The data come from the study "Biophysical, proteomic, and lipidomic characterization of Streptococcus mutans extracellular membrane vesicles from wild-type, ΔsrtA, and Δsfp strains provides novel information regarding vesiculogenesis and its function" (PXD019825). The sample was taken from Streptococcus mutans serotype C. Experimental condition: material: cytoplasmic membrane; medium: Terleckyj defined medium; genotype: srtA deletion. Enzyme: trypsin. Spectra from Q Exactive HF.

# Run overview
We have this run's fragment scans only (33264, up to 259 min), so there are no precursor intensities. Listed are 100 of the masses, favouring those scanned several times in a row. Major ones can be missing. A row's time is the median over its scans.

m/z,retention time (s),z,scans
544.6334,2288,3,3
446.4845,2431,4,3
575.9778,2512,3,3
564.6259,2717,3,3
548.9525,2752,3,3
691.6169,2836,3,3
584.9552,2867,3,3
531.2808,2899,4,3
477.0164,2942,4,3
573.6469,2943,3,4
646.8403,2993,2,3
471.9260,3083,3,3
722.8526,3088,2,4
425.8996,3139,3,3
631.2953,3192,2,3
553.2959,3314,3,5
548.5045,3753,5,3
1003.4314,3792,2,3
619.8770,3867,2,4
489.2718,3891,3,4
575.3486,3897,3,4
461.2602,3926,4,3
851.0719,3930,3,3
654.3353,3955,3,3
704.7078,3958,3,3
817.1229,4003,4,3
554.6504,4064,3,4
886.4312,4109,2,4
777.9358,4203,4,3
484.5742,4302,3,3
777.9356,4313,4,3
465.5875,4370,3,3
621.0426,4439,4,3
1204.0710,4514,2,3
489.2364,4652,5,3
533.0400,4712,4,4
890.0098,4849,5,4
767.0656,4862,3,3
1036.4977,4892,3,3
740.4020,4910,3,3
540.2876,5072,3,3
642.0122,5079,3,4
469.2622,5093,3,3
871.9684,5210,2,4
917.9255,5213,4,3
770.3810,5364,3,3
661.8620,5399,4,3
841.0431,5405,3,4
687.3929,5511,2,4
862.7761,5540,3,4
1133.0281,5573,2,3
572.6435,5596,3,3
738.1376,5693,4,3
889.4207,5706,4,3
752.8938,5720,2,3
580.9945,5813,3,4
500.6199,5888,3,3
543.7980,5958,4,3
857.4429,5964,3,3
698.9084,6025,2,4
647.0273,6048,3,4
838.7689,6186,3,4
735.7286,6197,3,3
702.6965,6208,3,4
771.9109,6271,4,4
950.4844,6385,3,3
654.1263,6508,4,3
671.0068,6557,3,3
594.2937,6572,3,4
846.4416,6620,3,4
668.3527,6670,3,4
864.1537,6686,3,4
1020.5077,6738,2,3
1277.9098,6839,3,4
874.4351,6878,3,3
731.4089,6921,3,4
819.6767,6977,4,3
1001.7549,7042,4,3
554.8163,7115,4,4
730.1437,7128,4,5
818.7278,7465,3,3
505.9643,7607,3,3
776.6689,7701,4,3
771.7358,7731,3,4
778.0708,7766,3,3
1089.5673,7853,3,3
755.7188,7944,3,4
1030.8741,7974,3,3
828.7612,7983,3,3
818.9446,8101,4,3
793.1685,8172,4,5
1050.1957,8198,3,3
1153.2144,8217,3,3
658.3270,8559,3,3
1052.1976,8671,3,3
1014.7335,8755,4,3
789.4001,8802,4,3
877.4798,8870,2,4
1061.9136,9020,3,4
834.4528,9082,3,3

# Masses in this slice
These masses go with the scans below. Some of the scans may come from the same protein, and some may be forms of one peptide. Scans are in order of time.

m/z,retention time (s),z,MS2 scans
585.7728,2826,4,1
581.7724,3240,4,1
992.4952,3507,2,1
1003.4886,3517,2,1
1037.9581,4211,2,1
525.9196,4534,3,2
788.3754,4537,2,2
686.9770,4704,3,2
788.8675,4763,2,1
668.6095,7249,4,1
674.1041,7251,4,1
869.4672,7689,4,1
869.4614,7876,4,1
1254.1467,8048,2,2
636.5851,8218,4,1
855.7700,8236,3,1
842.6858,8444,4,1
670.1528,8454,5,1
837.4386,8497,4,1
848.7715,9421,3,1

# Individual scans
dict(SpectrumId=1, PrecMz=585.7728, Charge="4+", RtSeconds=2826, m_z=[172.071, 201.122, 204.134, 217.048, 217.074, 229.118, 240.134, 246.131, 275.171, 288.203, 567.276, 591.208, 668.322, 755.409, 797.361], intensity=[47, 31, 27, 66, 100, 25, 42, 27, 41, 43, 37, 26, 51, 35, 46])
Marked peaks:
m/z 204.134: y2 +GK
m/z 275.171: y3 +A
m/z 567.276: y5 +YE
m/z 668.322: y6 +T
m/z 797.361: y7 +E
Peptide: HKM[Oxidation]TPILC[Carbamidomethyl]C[Carbamidomethyl]GESLETYEAGK (90%)
From: Triosephosphate isomerase (tpiA, P72484)

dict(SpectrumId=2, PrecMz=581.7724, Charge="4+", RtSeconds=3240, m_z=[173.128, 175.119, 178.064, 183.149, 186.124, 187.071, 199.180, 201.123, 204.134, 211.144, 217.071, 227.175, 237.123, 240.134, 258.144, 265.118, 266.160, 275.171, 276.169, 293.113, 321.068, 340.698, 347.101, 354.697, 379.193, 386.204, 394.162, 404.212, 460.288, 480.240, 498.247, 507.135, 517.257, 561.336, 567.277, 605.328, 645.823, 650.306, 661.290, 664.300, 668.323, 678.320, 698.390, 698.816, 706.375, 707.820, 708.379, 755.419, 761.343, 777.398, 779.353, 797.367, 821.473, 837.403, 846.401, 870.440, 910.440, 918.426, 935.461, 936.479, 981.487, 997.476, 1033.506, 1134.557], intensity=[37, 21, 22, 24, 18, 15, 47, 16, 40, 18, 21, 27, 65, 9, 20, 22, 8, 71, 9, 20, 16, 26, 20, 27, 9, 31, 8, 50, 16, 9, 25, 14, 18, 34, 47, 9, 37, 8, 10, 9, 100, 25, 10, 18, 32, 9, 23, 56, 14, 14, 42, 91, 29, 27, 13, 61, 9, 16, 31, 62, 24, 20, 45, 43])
Compared with scan 1, the neutral mass is about 16.00 Da lighter. Recurring here: scan 1's y2, y3, y5, y6 and y7.
Marked peaks:
m/z 204.134: y2 +GK
m/z 275.171: y3 +A
m/z 404.212: y4 +E
m/z 567.277: y5 +Y
m/z 668.323: y6 +T
m/z 797.367: y7 +E
m/z 910.440: y8 +L
m/z 997.476: y9 +S
m/z 266.160: b2 +HK
m/z 498.247: b4 +MT
m/z 708.379: b6 +PI
m/z 354.697: b6 2+
m/z 821.473: b7 +L
m/z 981.487: b8 +C[Carbamidomethyl]
m/z 664.300: b11 2+ +C[Carbamidomethyl]GE
m/z 707.820: b12 2+ +S
m/z 186.124: y2-H2O
m/z 258.144: y3-NH3
m/z 386.204: y4-H2O
m/z 650.306: y6-H2O
m/z 779.353: y7-H2O
m/z 379.193: b3-H2O
m/z 480.240: b4-H2O
m/z 698.816: b12-H2O 2+
m/z 173.128: internal SL-CO
m/z 183.149: internal PI-CO
m/z 187.071: internal GE
m/z 199.180: internal IL-CO
m/z 201.123: internal SL
m/z 211.144: internal PI
m/z 227.175: internal IL
m/z 237.123: internal TY-CO
m/z 265.118: internal TY
m/z 293.113: internal YE
m/z 321.068: internal C[Carbamidomethyl]C[Carbamidomethyl]
m/z 347.101: internal C[Carbamidomethyl]GE
m/z 394.162: internal ETY
m/z 507.135: internal C[Carbamidomethyl]C[Carbamidomethyl]GE
Peptide: HKMTPILC[Carbamidomethyl]C[Carbamidomethyl]GESLETYEAGK (99%)
From: Triosephosphate isomerase (tpiA, P72484)

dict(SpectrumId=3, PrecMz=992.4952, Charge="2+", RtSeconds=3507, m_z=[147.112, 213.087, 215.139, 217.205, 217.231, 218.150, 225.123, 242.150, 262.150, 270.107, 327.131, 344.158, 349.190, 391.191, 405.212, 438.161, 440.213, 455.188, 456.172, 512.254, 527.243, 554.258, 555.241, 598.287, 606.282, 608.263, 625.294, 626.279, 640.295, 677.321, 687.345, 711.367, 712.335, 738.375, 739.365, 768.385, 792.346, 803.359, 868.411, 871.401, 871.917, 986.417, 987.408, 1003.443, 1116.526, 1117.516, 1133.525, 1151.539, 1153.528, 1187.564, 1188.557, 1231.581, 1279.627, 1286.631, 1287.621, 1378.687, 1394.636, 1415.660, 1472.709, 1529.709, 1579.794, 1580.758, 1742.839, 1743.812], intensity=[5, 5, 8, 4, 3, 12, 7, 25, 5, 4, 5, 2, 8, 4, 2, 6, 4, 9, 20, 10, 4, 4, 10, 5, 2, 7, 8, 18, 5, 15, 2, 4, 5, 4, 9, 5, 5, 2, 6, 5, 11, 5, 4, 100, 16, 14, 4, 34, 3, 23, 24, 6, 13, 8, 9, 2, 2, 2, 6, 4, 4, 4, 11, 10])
Marked peaks:
m/z 147.112: y1 +K
m/z 218.150: y2 +A
m/z 349.190: y3 +M
m/z 512.254: y4 +Y
m/z 712.335: y6 +AE
m/z 1151.539: y10
m/z 1279.627: y11 +K
m/z 1378.687: y12 +V
m/z 1579.794: y15 +GGS
m/z 1742.839: y16 +Y
m/z 871.917: y16 2+
m/z 242.150: b2 +IQ
m/z 405.212: b3 +Y
m/z 606.282: b6 +GGS
m/z 1133.525: y10-H2O
m/z 225.123: b2-NH3
m/z 687.345: b7-H2O
m/z 440.213: internal PENV
m/z 640.295: internal PENVAE
Peptide: IQYGGSVKPENVAEYMAK (99%)
From: Triosephosphate isomerase (tpiA, P72484)

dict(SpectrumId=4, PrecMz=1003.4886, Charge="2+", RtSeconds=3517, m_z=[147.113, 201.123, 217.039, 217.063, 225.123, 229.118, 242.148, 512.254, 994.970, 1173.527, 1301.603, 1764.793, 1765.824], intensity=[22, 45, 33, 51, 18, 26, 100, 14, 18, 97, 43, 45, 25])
Marked peaks:
m/z 147.113: y1 +K
m/z 512.254: y4 +YMA
m/z 1173.527: y10
m/z 1301.603: y11 +K
m/z 1764.793: y16
m/z 242.148: b2 +IQ
m/z 201.123: y2-NH3
m/z 225.123: b2-NH3
m/z 994.970: prec-NH3 2+
Peptide: IQYGGSVKPENVAEYMAK with a sodium ion in place of a proton (+21.982 Da) (unlocalised) (40%)
From: Triosephosphate isomerase (tpiA, P72484), if the peptide is right

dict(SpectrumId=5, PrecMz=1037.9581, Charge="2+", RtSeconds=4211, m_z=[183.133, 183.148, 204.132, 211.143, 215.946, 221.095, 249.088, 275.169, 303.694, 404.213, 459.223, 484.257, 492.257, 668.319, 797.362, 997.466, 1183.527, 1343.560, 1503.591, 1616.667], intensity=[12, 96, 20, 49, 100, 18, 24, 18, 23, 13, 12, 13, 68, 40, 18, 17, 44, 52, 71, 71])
Relative to scan 1, the neutral mass is about 265.16 Da lighter. Recurring here: scan 1's y2, y3, y6 and y7.
Marked peaks:
m/z 204.132: y2 +GK
m/z 275.169: y3 +A
m/z 404.213: y4 +E
m/z 668.319: y6 +TY
m/z 797.362: y7 +E
m/z 997.466: y9 +SL
m/z 1183.527: y11 +GE
m/z 1343.560: y12 +C[Carbamidomethyl]
m/z 1503.591: y13 +C[Carbamidomethyl]
m/z 1616.667: y14 +L
m/z 249.088: b2 +M[Oxidation]T
m/z 459.223: b4 +PI
m/z 221.095: a2
m/z 183.148: internal PI-CO
m/z 211.143: internal PI
m/z 484.257: internal PILC[Carbamidomethyl]
Peptide: M[Oxidation]TPILC[Carbamidomethyl]C[Carbamidomethyl]GESLETYEAGK (99%)
From: Triosephosphate isomerase (tpiA, P72484)

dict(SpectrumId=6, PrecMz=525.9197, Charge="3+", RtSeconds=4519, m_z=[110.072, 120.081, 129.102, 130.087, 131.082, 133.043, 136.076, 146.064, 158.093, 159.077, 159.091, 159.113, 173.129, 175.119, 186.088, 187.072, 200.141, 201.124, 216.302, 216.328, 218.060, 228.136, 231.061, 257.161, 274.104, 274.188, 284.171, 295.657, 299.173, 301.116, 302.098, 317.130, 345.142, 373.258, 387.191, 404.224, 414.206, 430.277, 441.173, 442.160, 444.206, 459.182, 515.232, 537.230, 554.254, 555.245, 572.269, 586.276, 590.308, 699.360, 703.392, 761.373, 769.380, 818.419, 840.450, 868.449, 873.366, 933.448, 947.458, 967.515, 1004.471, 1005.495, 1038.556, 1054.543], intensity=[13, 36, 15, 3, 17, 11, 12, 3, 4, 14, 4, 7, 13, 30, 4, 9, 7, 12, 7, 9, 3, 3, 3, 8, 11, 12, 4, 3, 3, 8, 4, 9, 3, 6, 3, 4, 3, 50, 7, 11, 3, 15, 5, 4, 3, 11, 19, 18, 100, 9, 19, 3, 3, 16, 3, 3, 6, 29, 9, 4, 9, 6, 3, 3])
Marked peaks:
m/z 175.119: y1 +R
m/z 274.188: y2 +V
m/z 373.258: y3 +V
m/z 430.277: y4 +G
m/z 590.308: y5 +C[Carbamidomethyl]
m/z 295.657: y5 2+
m/z 703.392: y6 +I
m/z 818.419: y7 +D
m/z 933.448: y8 +D
m/z 159.077: b2 +SA
m/z 274.104: b3 +D
m/z 345.142: b4 +A
m/z 459.182: b5 +N
m/z 572.269: b6 +I
m/z 873.366: b9 +ADD
m/z 158.093: y1-NH3
m/z 257.161: y2-NH3
m/z 441.173: b5-H2O
m/z 442.160: b5-NH3
m/z 554.254: b6-H2O
m/z 555.245: b6-NH3
m/z 131.082: a2
m/z 186.088: internal AN
m/z 187.072: internal AD
m/z 200.141: internal NI-CO
m/z 218.060: internal C[Carbamidomethyl]G
m/z 228.136: internal NI
m/z 231.061: internal DD
m/z 299.173: internal ANI
m/z 301.116: internal DAN
m/z 302.098: internal ADD
m/z 317.130: internal C[Carbamidomethyl]GV
m/z 133.043: C(cam) immonium
Peptide: SADANIADDIC[Carbamidomethyl]GVVR (99%)
From: Triosephosphate isomerase (tpiA, P72484)

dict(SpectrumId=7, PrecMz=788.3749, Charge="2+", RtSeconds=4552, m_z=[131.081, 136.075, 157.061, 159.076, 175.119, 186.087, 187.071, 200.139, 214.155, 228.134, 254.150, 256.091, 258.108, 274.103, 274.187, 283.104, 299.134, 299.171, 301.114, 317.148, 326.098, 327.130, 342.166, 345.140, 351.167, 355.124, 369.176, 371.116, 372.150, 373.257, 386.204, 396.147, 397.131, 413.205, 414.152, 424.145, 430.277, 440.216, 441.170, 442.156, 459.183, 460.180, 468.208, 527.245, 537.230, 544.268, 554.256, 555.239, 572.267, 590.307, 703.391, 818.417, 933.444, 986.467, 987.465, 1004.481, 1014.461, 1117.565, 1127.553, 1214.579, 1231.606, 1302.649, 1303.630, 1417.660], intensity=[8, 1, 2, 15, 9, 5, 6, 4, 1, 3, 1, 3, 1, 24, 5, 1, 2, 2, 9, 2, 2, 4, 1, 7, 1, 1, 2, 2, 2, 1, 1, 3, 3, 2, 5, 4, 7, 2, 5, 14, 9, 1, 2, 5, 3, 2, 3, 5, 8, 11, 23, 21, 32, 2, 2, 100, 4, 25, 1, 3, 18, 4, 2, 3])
Same neutral mass as scan 6, at another charge. Shared peaks include that scan's y1, y2, y3, y4, y5, y6, y7 and y8.
Marked peaks:
m/z 175.119: y1 +R
m/z 274.187: y2 +V
m/z 373.257: y3 +V
m/z 430.277: y4 +G
m/z 590.307: y5 +C[Carbamidomethyl]
m/z 703.391: y6 +I
m/z 818.417: y7 +D
m/z 933.444: y8 +D
m/z 1004.481: y9 +A
m/z 1117.565: y10 +I
m/z 1231.606: y11 +N
m/z 1302.649: y12 +A
m/z 1417.660: y13 +D
m/z 159.076: b2 +SA
m/z 274.103: b3 +D
m/z 345.140: b4 +A
m/z 459.183: b5 +N
m/z 572.267: b6 +I
m/z 986.467: y9-H2O
m/z 1214.579: y11-NH3
m/z 256.091: b3-H2O
m/z 327.130: b4-H2O
m/z 441.170: b5-H2O
m/z 442.156: b5-NH3
m/z 554.256: b6-H2O
m/z 555.239: b6-NH3
m/z 131.081: a2
m/z 317.148: a4
m/z 544.268: a6
m/z 186.087: internal AN
m/z 187.071: internal AD
m/z 200.139: internal NI-CO
m/z 228.134: internal NI
m/z 258.108: internal ADA
m/z 299.171: internal ANI
m/z 301.114: internal DAN
m/z 372.150: internal ADAN
m/z 987.465: y9-H2O 13C
Peptide: SADANIADDIC[Carbamidomethyl]GVVR (99%)
From: Triosephosphate isomerase (tpiA, P72484)

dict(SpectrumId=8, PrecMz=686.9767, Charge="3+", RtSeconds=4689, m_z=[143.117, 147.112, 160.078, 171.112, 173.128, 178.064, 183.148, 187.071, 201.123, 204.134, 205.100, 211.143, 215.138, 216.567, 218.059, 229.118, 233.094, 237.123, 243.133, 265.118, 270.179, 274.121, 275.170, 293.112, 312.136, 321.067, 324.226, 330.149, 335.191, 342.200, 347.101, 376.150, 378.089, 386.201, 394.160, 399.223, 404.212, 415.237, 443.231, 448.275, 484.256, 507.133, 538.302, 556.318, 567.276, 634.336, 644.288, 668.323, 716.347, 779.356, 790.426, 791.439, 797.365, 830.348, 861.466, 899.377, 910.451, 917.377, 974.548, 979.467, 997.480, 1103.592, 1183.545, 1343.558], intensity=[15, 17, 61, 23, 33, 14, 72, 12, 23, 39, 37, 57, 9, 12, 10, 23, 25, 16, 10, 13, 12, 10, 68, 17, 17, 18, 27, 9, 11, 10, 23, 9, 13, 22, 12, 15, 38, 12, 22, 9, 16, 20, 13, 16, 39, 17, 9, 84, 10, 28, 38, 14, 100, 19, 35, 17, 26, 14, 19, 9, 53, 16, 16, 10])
Compared with scan 5, this peptide measures about 15.99 Da lighter. Recurring here: scan 5's y2, y3, y4, y6, y7, y9 and y11. Shifted by that mass: that scan's b2 to 233.094, b4 to 443.231.
Marked peaks:
m/z 147.112: y1 +K
m/z 204.134: y2 +G
m/z 275.170: y3 +A
m/z 404.212: y4 +E
m/z 567.276: y5 +Y
m/z 668.323: y6 +T
m/z 797.365: y7 +E
m/z 910.451: y8 +L
m/z 997.480: y9 +S
m/z 1183.545: y11 +GE
m/z 233.094: b2 +MT
m/z 330.149: b3 +P
m/z 443.231: b4 +I
m/z 556.318: b5 +L
m/z 716.347: b6 +C[Carbamidomethyl]
m/z 386.201: y4-H2O
m/z 779.356: y7-H2O
m/z 979.467: y9-H2O
m/z 312.136: b3-H2O
m/z 538.302: b5-H2O
m/z 205.100: a2
m/z 415.237: a4
m/z 173.128: internal SL-CO
m/z 183.148: internal PI-CO
m/z 187.071: internal GE
m/z 201.123: internal SL
m/z 211.143: internal PI
m/z 215.138: internal LE-CO
m/z 218.059: internal C[Carbamidomethyl]G
m/z 237.123: internal TY-CO
m/z 243.133: internal LE
m/z 265.118: internal TY
m/z 274.121: internal LC[Carbamidomethyl]
m/z 293.112: internal YE
m/z 321.067: internal C[Carbamidomethyl]C[Carbamidomethyl]
m/z 324.226: internal PIL
m/z 347.101: internal C[Carbamidomethyl]GE
m/z 376.150: internal ETY-H2O
m/z 378.089: internal C[Carbamidomethyl]C[Carbamidomethyl]G
m/z 394.160: internal ETY
m/z 484.256: internal PILC[Carbamidomethyl]
m/z 507.133: internal C[Carbamidomethyl]C[Carbamidomethyl]GE
m/z 644.288: internal PILC[Carbamidomethyl]C[Carbamidomethyl]
Peptide: MTPILC[Carbamidomethyl]C[Carbamidomethyl]GESLETYEAGK (99%)
From: Triosephosphate isomerase (tpiA, P72484)
Likely interfering peptide: AVVELAGVADITSK [z=2] - b2 171.112, b3 270.179, y3 335.191, b4 399.223, y4 448.275, y6 634.336, y8 790.426, y9 861.466, y10 974.548, y11 1103.592

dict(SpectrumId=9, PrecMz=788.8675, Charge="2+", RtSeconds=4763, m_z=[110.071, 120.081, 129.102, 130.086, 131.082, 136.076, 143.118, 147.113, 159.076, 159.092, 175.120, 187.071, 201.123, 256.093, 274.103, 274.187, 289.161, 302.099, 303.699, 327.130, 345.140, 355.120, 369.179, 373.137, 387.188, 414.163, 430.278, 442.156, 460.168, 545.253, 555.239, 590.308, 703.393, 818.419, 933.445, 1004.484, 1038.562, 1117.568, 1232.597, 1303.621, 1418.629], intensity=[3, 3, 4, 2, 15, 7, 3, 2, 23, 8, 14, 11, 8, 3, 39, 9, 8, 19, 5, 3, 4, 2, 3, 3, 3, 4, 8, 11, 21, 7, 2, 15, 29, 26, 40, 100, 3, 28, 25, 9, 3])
Compared with scan 6, the neutral mass is about 0.98 Da heavier. The peaks in common include scan 6's b4, y1, y2, y4, y5, y6, y7 and y8. Moved by the same mass: that scan's b5 to 460.168.
Marked peaks:
m/z 175.120: y1 +R
m/z 274.187: y2 +V
m/z 430.278: y4 +GV
m/z 590.308: y5 +C[Carbamidomethyl]
m/z 703.393: y6 +I
m/z 818.419: y7 +D
m/z 933.445: y8 +D
m/z 1004.484: y9 +A
m/z 1117.568: y10 +I
m/z 1232.597: y11 +N[Deamidated]
m/z 1303.621: y12 +A
m/z 159.076: b2 +SA
m/z 274.103: b3 +D
m/z 345.140: b4 +A
m/z 460.168: b5 +N[Deamidated]
m/z 256.093: b3-H2O
m/z 327.130: b4-H2O
m/z 442.156: b5-H2O
m/z 555.239: b6-H2O
m/z 131.082: a2
m/z 187.071: internal AD
m/z 302.099: internal DAN[Deamidated]
m/z 373.137: internal ADAN[Deamidated]
Peptide: SADAN[Deamidated]IADDIC[Carbamidomethyl]GVVR (99%)
From: Triosephosphate isomerase (tpiA, P72484)

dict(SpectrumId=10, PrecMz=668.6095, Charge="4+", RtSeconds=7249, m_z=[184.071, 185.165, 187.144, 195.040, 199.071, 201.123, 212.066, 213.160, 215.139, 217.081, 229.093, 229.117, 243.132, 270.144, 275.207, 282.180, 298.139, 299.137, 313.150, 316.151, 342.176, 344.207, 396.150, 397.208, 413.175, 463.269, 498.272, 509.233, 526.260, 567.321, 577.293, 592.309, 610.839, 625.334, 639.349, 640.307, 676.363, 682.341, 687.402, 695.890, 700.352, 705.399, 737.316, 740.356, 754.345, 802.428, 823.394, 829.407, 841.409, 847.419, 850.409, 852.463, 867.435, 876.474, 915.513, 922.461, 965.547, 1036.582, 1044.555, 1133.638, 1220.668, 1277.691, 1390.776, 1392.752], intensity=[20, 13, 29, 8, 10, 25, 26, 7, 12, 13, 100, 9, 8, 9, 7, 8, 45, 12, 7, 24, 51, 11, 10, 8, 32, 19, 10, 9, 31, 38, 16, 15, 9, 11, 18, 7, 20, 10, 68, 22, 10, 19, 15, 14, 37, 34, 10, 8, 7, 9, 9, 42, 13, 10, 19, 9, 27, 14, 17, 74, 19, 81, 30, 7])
Marked peaks:
m/z 275.207: y2 +KK
m/z 463.269: y4 +GM
m/z 592.309: y5 +E
m/z 705.399: y6 +L
m/z 852.463: y7 +F
m/z 965.547: y8 +L
m/z 1036.582: y9 +A
m/z 1133.638: y10 +P
m/z 567.321: y10 2+
m/z 1220.668: y11 +S
m/z 610.839: y11 2+
m/z 1277.691: y12 +G
m/z 639.349: y12 2+
m/z 1390.776: y13 +I
m/z 695.890: y13 2+
m/z 229.093: b2 +NN
m/z 342.176: b3 +I
m/z 526.260: b5 +PS
m/z 640.307: b6 +N
m/z 754.345: b7 +N
m/z 867.435: b8 +L
m/z 212.066: b2-NH3
m/z 509.233: b5-NH3
m/z 737.316: b7-NH3
m/z 850.409: b8-NH3
m/z 185.165: internal LV-CO
m/z 199.071: internal DT-H2O
m/z 201.123: internal TV
m/z 213.160: internal LV
m/z 217.081: internal DT
m/z 243.132: internal LE
m/z 282.180: internal PAL
m/z 298.139: internal VDT-H2O
m/z 299.137: internal PSN
m/z 313.150: internal GSPA
m/z 316.151: internal VDT
m/z 413.175: internal PSNN
m/z 625.334: internal PSNNLV
Peptide: NNIPSNNLVDTVIGSPALFLEGMKK (99%)
From: Triosephosphate isomerase (tpiA, P72484)
Likely interfering peptide: TIDEVAAFLEIDPTQTIK [z=3] - b2 215.139, y6 687.402, b7 700.352, y7 802.428, b8 847.419, y8 915.513, y9 1044.555

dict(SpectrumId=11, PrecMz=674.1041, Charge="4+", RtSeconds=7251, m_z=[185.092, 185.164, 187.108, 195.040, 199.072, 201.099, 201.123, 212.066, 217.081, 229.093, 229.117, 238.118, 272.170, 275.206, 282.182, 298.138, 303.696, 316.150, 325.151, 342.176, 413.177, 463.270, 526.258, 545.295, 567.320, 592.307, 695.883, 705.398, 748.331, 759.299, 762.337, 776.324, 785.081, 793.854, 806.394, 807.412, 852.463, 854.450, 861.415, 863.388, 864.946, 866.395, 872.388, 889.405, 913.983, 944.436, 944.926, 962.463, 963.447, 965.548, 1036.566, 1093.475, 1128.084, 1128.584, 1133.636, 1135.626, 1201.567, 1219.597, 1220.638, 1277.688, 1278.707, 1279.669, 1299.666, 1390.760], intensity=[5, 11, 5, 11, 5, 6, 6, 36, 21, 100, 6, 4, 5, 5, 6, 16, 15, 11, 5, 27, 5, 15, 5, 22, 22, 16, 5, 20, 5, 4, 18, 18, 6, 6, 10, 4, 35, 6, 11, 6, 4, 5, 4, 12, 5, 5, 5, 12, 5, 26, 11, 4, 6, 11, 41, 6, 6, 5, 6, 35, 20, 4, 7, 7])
Against scan 10, this peptide measures about 21.98 Da heavier. Shared peaks include scan 10's y7, y8, y9, y10, y10 2+, y12, y13 and y13 2+.
Marked peaks:
m/z 275.206: y2 +KK
m/z 463.270: y4 +GM
m/z 592.307: y5 +E
m/z 705.398: y6 +L
m/z 852.463: y7 +F
m/z 965.548: y8 +L
m/z 1036.566: y9 +A
m/z 1133.636: y10 +P
m/z 567.320: y10 2+
m/z 1277.688: y12 +GS
m/z 1390.760: y13 +I
m/z 695.883: y13 2+
m/z 913.983: y17 2+
m/z 1128.084: y21 2+
m/z 229.093: b2 +NN
m/z 342.176: b3 +I
m/z 526.258: b5 +PS
m/z 212.066: b2-NH3
m/z 325.151: b3-NH3
m/z 201.099: a2
m/z 185.092: internal PS
m/z 201.123: internal TV
m/z 282.182: internal PAL
m/z 413.177: internal PSNN
m/z 1128.584: y21 2+ 13C
Peptide: NNIPSNNLVDTVIGSPALFLEGMKK plus a sodium ion in place of a proton (+21.982 Da), site not determined (90%)
From: Triosephosphate isomerase (tpiA, P72484)

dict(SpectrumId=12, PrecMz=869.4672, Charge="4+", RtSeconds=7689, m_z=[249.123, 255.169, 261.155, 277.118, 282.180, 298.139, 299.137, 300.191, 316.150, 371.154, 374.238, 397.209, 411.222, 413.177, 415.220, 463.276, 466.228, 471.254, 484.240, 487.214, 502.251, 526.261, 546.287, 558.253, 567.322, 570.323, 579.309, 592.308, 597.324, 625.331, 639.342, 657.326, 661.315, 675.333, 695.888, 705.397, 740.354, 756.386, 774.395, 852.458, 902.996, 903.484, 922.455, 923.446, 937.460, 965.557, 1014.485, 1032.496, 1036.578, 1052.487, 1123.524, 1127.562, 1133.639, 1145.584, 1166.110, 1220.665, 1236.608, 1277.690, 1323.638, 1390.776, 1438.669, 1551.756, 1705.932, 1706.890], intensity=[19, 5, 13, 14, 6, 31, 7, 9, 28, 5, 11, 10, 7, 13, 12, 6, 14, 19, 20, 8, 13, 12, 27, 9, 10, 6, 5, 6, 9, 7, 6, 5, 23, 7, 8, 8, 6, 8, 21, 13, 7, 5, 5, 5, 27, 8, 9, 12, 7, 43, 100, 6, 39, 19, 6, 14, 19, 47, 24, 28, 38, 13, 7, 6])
Marked peaks:
m/z 463.276: y4
m/z 592.308: y5 +E
m/z 705.397: y6 +L
m/z 852.458: y7 +F
m/z 965.557: y8 +L
m/z 1036.578: y9 +A
m/z 1133.639: y10 +P
m/z 567.322: y10 2+
m/z 1220.665: y11 +S
m/z 1277.690: y12 +G
m/z 639.342: y12 2+
m/z 1390.776: y13 +I
m/z 695.888: y13 2+
m/z 1705.932: y16 +DTV
m/z 902.996: y17 2+ +V
m/z 277.118: b2 +EF
m/z 675.333: b6
m/z 1032.496: b9 +KN[Deamidated]N
m/z 1145.584: b10 +I
m/z 487.214: b4-H2O
m/z 558.253: b5-H2O
m/z 657.326: b6-H2O
m/z 1014.485: b9-H2O
m/z 1127.562: b10-H2O
m/z 249.123: a2
m/z 282.180: internal PAL
m/z 298.139: internal VDT-H2O
m/z 299.137: internal PSN
m/z 316.150: internal VDT
m/z 413.177: internal PSNN
m/z 415.220: internal VDTV
m/z 471.254: internal KN[Deamidated]NI
m/z 526.261: internal PSNNL
m/z 625.331: internal PSNNLV
Peptide: EFIDAVKN[Deamidated]NIPSNNLVDTVIGSPALFLEGMKK (45%); or EFIDAVKNN[Deamidated]IPSNNLVDTVIGSPALFLEGMKK (45%)
From: Triosephosphate isomerase (tpiA, P72484)

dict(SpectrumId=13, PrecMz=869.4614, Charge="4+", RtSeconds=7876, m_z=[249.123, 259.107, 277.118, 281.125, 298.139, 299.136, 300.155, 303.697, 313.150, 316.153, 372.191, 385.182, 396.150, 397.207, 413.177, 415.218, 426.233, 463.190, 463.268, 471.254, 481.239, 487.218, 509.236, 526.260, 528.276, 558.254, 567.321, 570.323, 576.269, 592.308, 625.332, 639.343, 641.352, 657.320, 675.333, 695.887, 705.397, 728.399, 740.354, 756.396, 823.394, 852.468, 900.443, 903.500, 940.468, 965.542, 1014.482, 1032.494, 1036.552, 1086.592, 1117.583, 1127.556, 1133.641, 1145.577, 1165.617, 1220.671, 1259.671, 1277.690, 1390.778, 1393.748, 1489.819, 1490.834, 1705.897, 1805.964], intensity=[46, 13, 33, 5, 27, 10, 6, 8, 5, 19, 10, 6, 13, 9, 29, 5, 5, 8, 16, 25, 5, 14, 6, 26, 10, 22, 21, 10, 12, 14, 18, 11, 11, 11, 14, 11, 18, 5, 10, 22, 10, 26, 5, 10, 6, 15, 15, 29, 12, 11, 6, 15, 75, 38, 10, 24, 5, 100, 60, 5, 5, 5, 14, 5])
Against scan 10, this peptide measures about 803.41 Da heavier. Recurring here: that scan's y8, y10, y10 2+, y11, y12, y12 2+, y13 and y13 2+. Shifted by that mass: that scan's b2 to 1032.494 (b9 here), b3 to 1145.577 (b10 here).
Marked peaks:
m/z 463.268: y4
m/z 592.308: y5 +E
m/z 705.397: y6 +L
m/z 852.468: y7 +F
m/z 965.542: y8 +L
m/z 1133.641: y10 +PA
m/z 567.321: y10 2+
m/z 1220.671: y11 +S
m/z 1277.690: y12 +G
m/z 639.343: y12 2+
m/z 1390.778: y13 +I
m/z 695.887: y13 2+
m/z 1489.819: y14 +V
m/z 1705.897: y16 +DT
m/z 1165.617: y22 2+
m/z 277.118: b2 +EF
m/z 576.269: b5 +IDA
m/z 675.333: b6 +V
m/z 1032.494: b9 +KN[Deamidated]N
m/z 1145.577: b10 +I
m/z 1259.671: y12-H2O
m/z 259.107: b2-H2O
m/z 372.191: b3-H2O
m/z 487.218: b4-H2O
m/z 558.254: b5-H2O
m/z 657.320: b6-H2O
m/z 900.443: b8-H2O
m/z 1014.482: b9-H2O
m/z 1127.556: b10-H2O
m/z 249.123: a2
m/z 1117.583: a10
m/z 281.125: internal PSN-H2O
m/z 299.136: internal PSN
m/z 300.155: internal IDA
m/z 313.150: internal GSPA
m/z 413.177: internal PSNN
m/z 415.218: internal VDTV
m/z 471.254: internal KN[Deamidated]NI
m/z 526.260: internal PSNNL
m/z 625.332: internal PSNNLV
m/z 1490.834: y14 13C
Peptide: EFIDAVKN[Deamidated]NIPSNNLVDTVIGSPALFLEGMKK (75%); or EFIDAVKNN[Deamidated]IPSNNLVDTVIGSPALFLEGMKK (20%)
From: Triosephosphate isomerase (tpiA, P72484)

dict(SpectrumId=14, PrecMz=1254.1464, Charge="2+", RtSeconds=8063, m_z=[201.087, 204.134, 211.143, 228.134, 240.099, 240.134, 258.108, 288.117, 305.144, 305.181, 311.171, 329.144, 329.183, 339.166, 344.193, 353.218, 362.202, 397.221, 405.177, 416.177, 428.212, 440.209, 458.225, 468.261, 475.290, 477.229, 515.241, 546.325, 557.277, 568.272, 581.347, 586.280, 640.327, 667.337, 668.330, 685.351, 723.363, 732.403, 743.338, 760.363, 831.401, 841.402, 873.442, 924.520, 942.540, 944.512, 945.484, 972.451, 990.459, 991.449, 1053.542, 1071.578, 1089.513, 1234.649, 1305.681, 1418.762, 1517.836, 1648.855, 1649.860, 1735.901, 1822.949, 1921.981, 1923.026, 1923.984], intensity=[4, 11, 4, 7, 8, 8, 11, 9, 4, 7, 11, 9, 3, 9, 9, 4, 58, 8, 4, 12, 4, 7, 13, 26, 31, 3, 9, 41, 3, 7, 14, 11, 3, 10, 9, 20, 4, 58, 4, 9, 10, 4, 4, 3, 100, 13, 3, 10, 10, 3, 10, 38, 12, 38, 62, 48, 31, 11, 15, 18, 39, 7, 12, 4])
Marked peaks:
m/z 204.134: y2 +GK
m/z 305.181: y3 +T
m/z 362.202: y4 +G
m/z 475.290: y5 +I
m/z 546.325: y6 +A
m/z 732.403: y7 +W
m/z 942.540: y9 +PI
m/z 1071.578: y10 +E
m/z 1234.649: y11 +Y
m/z 1305.681: y12 +A
m/z 1418.762: y13 +I
m/z 1517.836: y14 +V
m/z 1648.855: y15 +M
m/z 1735.901: y16 +S
m/z 1822.949: y17 +S
m/z 1921.981: y18 +V
m/z 329.183: b4
m/z 458.225: b5 +E
m/z 586.280: b6 +Q
m/z 685.351: b7 +V
m/z 990.459: b10 +SSM
m/z 1089.513: b11 +V
m/z 344.193: y4-H2O
m/z 924.520: y9-H2O
m/z 240.134: b3-H2O
m/z 311.171: b4-H2O
m/z 440.209: b5-H2O
m/z 568.272: b6-H2O
m/z 667.337: b7-H2O
m/z 668.330: b7-NH3
m/z 841.402: b9-H2O
m/z 972.451: b10-H2O
m/z 201.087: internal AE
m/z 211.143: internal PI
m/z 228.134: internal QV
m/z 240.099: internal EQ-H2O
m/z 258.108: internal EQ
m/z 288.117: internal SAE
m/z 329.144: internal AEQ
m/z 397.221: internal PIW
m/z 405.177: internal VSSM
m/z 416.177: internal SAEQ
m/z 428.212: internal AEQV
m/z 468.261: internal PIWA
m/z 581.347: internal PIWAI
m/z 1649.860: y15 13C
Peptide: GLSAEQVSSMVIAYEPIWAIGTGK (99%)
From: Triosephosphate isomerase (tpiA, P72484)

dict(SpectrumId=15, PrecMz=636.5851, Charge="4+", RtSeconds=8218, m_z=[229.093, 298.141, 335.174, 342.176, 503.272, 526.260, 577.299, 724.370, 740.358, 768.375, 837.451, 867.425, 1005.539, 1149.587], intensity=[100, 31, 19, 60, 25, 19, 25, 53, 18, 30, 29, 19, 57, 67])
Against scan 10, the neutral mass is about 128.10 Da lighter. Recurring here: scan 10's b2, b3, b5 and b8. Shifted by that mass: scan 10's y4 to 335.174 (y3 here), y6 to 577.299 (y5 here), y7 to 724.370 (y6 here), y8 to 837.451 (y7 here), y10 to 1005.539 (y9 here).
Marked peaks:
m/z 335.174: y3 +GMK
m/z 577.299: y5 +LE
m/z 724.370: y6 +F
m/z 837.451: y7 +L
m/z 1005.539: y9 +PA
m/z 503.272: y9 2+
m/z 1149.587: y11 +GS
m/z 229.093: b2 +NN
m/z 342.176: b3 +I
m/z 526.260: b5 +PS
m/z 867.425: b8 +NNL
Peptide: NNIPSNNLVDTVIGSPALFLEGMK (90%)
From: Triosephosphate isomerase (tpiA, P72484)

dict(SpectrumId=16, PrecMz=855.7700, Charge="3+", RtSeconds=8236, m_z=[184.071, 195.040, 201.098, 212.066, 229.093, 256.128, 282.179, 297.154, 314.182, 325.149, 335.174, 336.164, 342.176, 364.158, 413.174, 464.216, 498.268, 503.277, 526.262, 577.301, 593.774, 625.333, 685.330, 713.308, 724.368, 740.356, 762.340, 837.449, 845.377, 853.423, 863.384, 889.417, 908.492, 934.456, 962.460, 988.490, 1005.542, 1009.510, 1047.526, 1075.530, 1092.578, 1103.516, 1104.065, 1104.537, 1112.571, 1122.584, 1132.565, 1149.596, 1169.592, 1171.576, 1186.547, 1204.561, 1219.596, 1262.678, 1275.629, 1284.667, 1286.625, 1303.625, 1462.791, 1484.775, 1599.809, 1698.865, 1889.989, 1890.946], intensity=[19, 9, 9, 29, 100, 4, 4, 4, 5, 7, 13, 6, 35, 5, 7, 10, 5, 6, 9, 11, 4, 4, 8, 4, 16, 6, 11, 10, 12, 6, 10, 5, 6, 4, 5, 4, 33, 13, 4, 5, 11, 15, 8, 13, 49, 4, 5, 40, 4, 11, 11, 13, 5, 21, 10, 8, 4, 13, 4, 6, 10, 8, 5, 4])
Compared with scan 15, the neutral mass is about 21.98 Da heavier. Recurring here: that scan's b5, y3, y5, y6, y7, y9, y9 2+ and y11.
Marked peaks:
m/z 335.174: y3 +GMK
m/z 464.216: y4 +E
m/z 577.301: y5 +L
m/z 724.368: y6 +F
m/z 837.449: y7 +L
m/z 908.492: y8 +A
m/z 1005.542: y9 +P
m/z 503.277: y9 2+
m/z 1092.578: y10 +S
m/z 1149.596: y11 +G
m/z 1262.678: y12 +I
m/z 1462.791: y14 +TV
m/z 1599.809: y15 +D[Cation:Na]
m/z 1698.865: y16 +V
m/z 1112.571: y21 2+
m/z 229.093: b2 +NN
m/z 342.176: b3 +I
m/z 526.262: b5 +PS
m/z 1103.516: b10
m/z 1204.561: b11 +T
m/z 1303.625: b12 +V
m/z 1132.565: y11-NH3
m/z 1104.065: y21-NH3 2+
m/z 212.066: b2-NH3
m/z 325.149: b3-NH3
m/z 1186.547: b11-H2O
m/z 201.098: a2
m/z 314.182: a3
m/z 498.268: a5
m/z 1275.629: a12
m/z 256.128: internal SPA
m/z 282.179: internal PAL
m/z 413.174: internal PSNN
m/z 625.333: internal PSNNLV
Peptide: NNIPSNNLVDTVIGSPALFLEGMK with a sodium ion in place of a proton (+21.982 Da); the site is not settled (90%)
From: Triosephosphate isomerase (tpiA, P72484)

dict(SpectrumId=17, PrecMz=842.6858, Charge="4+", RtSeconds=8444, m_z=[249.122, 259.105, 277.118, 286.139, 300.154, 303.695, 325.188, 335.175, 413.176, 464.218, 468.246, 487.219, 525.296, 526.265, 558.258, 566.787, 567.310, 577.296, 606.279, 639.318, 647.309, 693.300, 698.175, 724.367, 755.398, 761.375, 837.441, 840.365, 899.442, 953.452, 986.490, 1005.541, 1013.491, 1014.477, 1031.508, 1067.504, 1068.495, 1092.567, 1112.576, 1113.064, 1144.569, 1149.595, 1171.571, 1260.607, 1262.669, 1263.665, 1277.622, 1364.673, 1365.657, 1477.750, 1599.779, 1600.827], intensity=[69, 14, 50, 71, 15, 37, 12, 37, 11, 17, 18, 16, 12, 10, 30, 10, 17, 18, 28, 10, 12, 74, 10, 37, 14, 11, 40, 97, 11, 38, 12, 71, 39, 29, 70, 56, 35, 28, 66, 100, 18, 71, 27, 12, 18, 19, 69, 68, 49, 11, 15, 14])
Marked peaks:
m/z 335.175: y3 +GMK
m/z 464.218: y4 +E
m/z 577.296: y5 +L
m/z 724.367: y6 +F
m/z 837.441: y7 +L
m/z 1005.541: y9 +PA
m/z 1092.567: y10 +S
m/z 1149.595: y11 +G
m/z 1262.669: y12 +I
m/z 1599.779: y15 +D[Cation:Na]TV
m/z 1112.576: y21 2+
m/z 277.118: b2 +EF
m/z 1031.508: b9
m/z 953.452: b17 2+
m/z 566.787: y11-NH3 2+
m/z 259.105: b2-H2O
m/z 487.219: b4-H2O
m/z 558.258: b5-H2O
m/z 899.442: b8-H2O
m/z 1013.491: b9-H2O
m/z 1014.477: b9-NH3
m/z 249.122: a2
m/z 286.139: internal DAV
m/z 300.154: internal IDA
m/z 325.188: internal NIP
m/z 413.176: internal PSNN
m/z 1263.665: y12 13C
Peptide: EFIDAVKNNIPSNNLVDTVIGSPALFLEGMK with a sodium ion in place of a proton (+21.982 Da); the site is not settled (40%)
From: Triosephosphate isomerase (tpiA, P72484), if the peptide is right

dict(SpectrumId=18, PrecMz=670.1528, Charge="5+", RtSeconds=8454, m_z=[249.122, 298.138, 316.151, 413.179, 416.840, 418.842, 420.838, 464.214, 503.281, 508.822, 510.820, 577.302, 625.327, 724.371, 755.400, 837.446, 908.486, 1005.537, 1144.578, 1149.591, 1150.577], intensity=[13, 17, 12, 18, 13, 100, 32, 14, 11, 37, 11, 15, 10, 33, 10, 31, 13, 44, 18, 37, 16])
Marked peaks:
m/z 464.214: y4
m/z 577.302: y5 +L
m/z 724.371: y6 +F
m/z 837.446: y7 +L
m/z 908.486: y8 +A
m/z 1005.537: y9 +P
m/z 503.281: y9 2+
m/z 1149.591: y11 +GS
m/z 1144.578: b10
m/z 249.122: a2
m/z 298.138: internal VDT-H2O
m/z 316.151: internal VDT
m/z 625.327: internal PSNNLV
Peptide: EFIDAVKNNIPSNNLVDTVIGSPALFLEGMK selected as M+1 (65%); or EFIDAVKNNIPSNN[Deamidated]LVDTVIGSPALFLEGMK (10%); or EFIDAVKNNIPSN[Deamidated]NLVDTVIGSPALFLEGMK (10%)
From: Triosephosphate isomerase (tpiA, P72484)

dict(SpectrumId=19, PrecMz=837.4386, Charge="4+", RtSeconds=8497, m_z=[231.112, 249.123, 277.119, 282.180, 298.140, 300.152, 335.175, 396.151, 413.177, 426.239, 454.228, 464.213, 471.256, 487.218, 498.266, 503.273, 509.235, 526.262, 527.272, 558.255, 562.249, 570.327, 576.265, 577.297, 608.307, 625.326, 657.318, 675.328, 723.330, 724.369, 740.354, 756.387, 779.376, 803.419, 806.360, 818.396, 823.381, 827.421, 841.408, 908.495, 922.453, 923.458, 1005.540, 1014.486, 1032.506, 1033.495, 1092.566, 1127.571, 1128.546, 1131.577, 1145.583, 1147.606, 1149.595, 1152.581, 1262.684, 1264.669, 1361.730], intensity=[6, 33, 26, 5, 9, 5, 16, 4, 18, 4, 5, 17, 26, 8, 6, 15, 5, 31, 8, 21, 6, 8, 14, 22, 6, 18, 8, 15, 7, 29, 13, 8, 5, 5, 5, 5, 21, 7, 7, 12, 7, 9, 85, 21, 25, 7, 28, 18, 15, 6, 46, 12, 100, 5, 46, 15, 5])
Against scan 15, the neutral mass is about 803.41 Da heavier. Shared peaks include that scan's y3, y5, y6, y9, y9 2+ and y11. Shifted by that mass: scan 15's b2 to 1032.506 (b9 here), b3 to 1145.583 (b10 here).
Marked peaks:
m/z 335.175: y3 +GMK
m/z 464.213: y4 +E
m/z 577.297: y5 +L
m/z 724.369: y6 +F
m/z 908.495: y8 +AL
m/z 1005.540: y9 +P
m/z 503.273: y9 2+
m/z 1092.566: y10 +S
m/z 1149.595: y11 +G
m/z 1262.684: y12 +I
m/z 1361.730: y13 +V
m/z 277.119: b2 +EF
m/z 576.265: b5 +IDA
m/z 675.328: b6 +V
m/z 803.419: b7 +K
m/z 1032.506: b9 +N[Deamidated]N
m/z 1145.583: b10 +I
m/z 779.376: b14 2+
m/z 1131.577: y11-H2O
m/z 487.218: b4-H2O
m/z 558.255: b5-H2O
m/z 657.318: b6-H2O
m/z 1014.486: b9-H2O
m/z 1127.571: b10-H2O
m/z 1128.546: b10-NH3
m/z 827.421: b15-NH3 2+
m/z 249.123: a2
m/z 282.180: internal PAL
m/z 300.152: internal IDA
m/z 413.177: internal PSNN
m/z 471.256: internal KN[Deamidated]NI
m/z 526.262: internal PSNNL
m/z 625.326: internal PSNNLV
Peptide: EFIDAVKN[Deamidated]NIPSNNLVDTVIGSPALFLEGMK (55%); or EFIDAVKNN[Deamidated]IPSNNLVDTVIGSPALFLEGMK (40%)
From: Triosephosphate isomerase (tpiA, P72484)

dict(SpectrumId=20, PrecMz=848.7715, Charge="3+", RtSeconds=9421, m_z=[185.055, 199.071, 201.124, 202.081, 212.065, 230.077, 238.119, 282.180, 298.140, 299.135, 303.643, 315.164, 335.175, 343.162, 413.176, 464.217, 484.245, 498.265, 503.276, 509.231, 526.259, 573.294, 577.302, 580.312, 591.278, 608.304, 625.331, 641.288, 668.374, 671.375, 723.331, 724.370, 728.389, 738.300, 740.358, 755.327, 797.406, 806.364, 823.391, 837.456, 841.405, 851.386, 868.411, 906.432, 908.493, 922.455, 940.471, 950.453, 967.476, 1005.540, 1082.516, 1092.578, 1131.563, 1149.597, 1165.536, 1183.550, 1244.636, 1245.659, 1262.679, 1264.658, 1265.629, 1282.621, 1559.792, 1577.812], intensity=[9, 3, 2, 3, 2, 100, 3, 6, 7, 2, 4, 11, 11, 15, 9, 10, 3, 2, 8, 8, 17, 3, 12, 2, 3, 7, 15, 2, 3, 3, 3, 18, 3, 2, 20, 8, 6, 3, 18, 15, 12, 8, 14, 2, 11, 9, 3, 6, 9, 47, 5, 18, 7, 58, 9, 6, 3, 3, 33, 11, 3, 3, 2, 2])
Compared with scan 15, the neutral mass is about 0.98 Da heavier. The peaks in common include scan 15's y3, y5, y6, y7, y9, y9 2+ and y11. Shifted by that mass: that scan's b2 to 230.077, b3 to 343.162, b8 to 868.411.
Marked peaks:
m/z 335.175: y3 +GMK
m/z 464.217: y4 +E
m/z 577.302: y5 +L
m/z 724.370: y6 +F
m/z 837.456: y7 +L
m/z 908.493: y8 +A
m/z 1005.540: y9 +P
m/z 503.276: y9 2+
m/z 1092.578: y10 +S
m/z 1149.597: y11 +G
m/z 1262.679: y12 +I
m/z 1577.812: y15 +DTV
m/z 230.077: b2 +N[Deamidated]N
m/z 343.162: b3 +I
m/z 641.288: b6 +PSN
m/z 755.327: b7 +N
m/z 868.411: b8 +L
m/z 967.476: b9 +V
m/z 1082.516: b10 +D
m/z 1183.550: b11 +T
m/z 1282.621: b12 +V
m/z 1245.659: y12-NH3
m/z 1559.792: y15-H2O
m/z 212.065: b2-H2O
m/z 509.231: b5-H2O
m/z 738.300: b7-NH3
m/z 851.386: b8-NH3
m/z 950.453: b9-NH3
m/z 1165.536: b11-H2O
m/z 202.081: a2
m/z 315.164: a3
m/z 201.124: internal TV
m/z 282.180: internal PAL
m/z 299.135: internal PSN
m/z 413.176: internal PSNN
m/z 526.259: internal PSNNL
m/z 625.331: internal PSNNLV
m/z 671.375: internal PALFLE
Peptide: N[Deamidated]NIPSNNLVDTVIGSPALFLEGMK (55%); or NN[Deamidated]IPSNNLVDTVIGSPALFLEGMK (45%)
From: Triosephosphate isomerase (tpiA, P72484)

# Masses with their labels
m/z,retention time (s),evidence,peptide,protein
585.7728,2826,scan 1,HKM[Oxidation]TPILC[Carbamidomethyl]C[Carbamidomethyl]GESLETYEAGK,tpiA
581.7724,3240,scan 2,HKMTPILC[Carbamidomethyl]C[Carbamidomethyl]GESLETYEAGK,tpiA
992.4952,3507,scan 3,IQYGGSVKPENVAEYMAK,tpiA
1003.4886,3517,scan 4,"IQYGGSVKPENVAEYMAK plus a sodium ion in place of a proton (+21.982 Da), site not determined (only a guess)","tpiA, if the peptide is right"
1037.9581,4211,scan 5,M[Oxidation]TPILC[Carbamidomethyl]C[Carbamidomethyl]GESLETYEAGK,tpiA
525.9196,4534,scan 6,SADANIADDIC[Carbamidomethyl]GVVR,tpiA
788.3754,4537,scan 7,SADANIADDIC[Carbamidomethyl]GVVR,tpiA
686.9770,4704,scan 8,MTPILC[Carbamidomethyl]C[Carbamidomethyl]GESLETYEAGK,tpiA
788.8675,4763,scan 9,SADAN[Deamidated]IADDIC[Carbamidomethyl]GVVR,tpiA
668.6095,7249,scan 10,NNIPSNNLVDTVIGSPALFLEGMKK,tpiA
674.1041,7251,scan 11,NNIPSNNLVDTVIGSPALFLEGMKK with a sodium ion in place of a proton (+21.982 Da) (unlocalised),tpiA
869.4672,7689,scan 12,EFIDAVKN[Deamidated]NIPSNNLVDTVIGSPALFLEGMKK (site uncertain),tpiA
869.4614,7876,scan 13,EFIDAVKN[Deamidated]NIPSNNLVDTVIGSPALFLEGMKK (site uncertain),tpiA
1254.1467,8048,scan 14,GLSAEQVSSMVIAYEPIWAIGTGK,tpiA
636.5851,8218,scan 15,NNIPSNNLVDTVIGSPALFLEGMK,tpiA
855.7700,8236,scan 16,"NNIPSNNLVDTVIGSPALFLEGMK, carrying a sodium ion in place of a proton (+21.982 Da) at an undetermined site",tpiA
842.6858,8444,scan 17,EFIDAVKNNIPSNNLVDTVIGSPALFLEGMK with a sodium ion in place of a proton (+21.982 Da) (unlocalised) (only a guess),"tpiA, if the peptide is right"
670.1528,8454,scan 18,EFIDAVKNNIPSNNLVDTVIGSPALFLEGMK selected as M+1 (uncertain),tpiA
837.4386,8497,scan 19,EFIDAVKN[Deamidated]NIPSNNLVDTVIGSPALFLEGMK (site uncertain),tpiA
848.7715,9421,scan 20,N[Deamidated]NIPSNNLVDTVIGSPALFLEGMK (site uncertain),tpiA

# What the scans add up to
- Scans 1, 2, 3, 5, 6, 7, 8, 9, 10, 11, 12, 13, 14, 15, 16, 18, 19 and 20: 9 peptides of Triosephosphate isomerase (tpiA, P72484). These scans cover residues 22-53, 120-139, 154-192 and 209-226 of its 252 residues. Scans 4 and 17 may belong here too.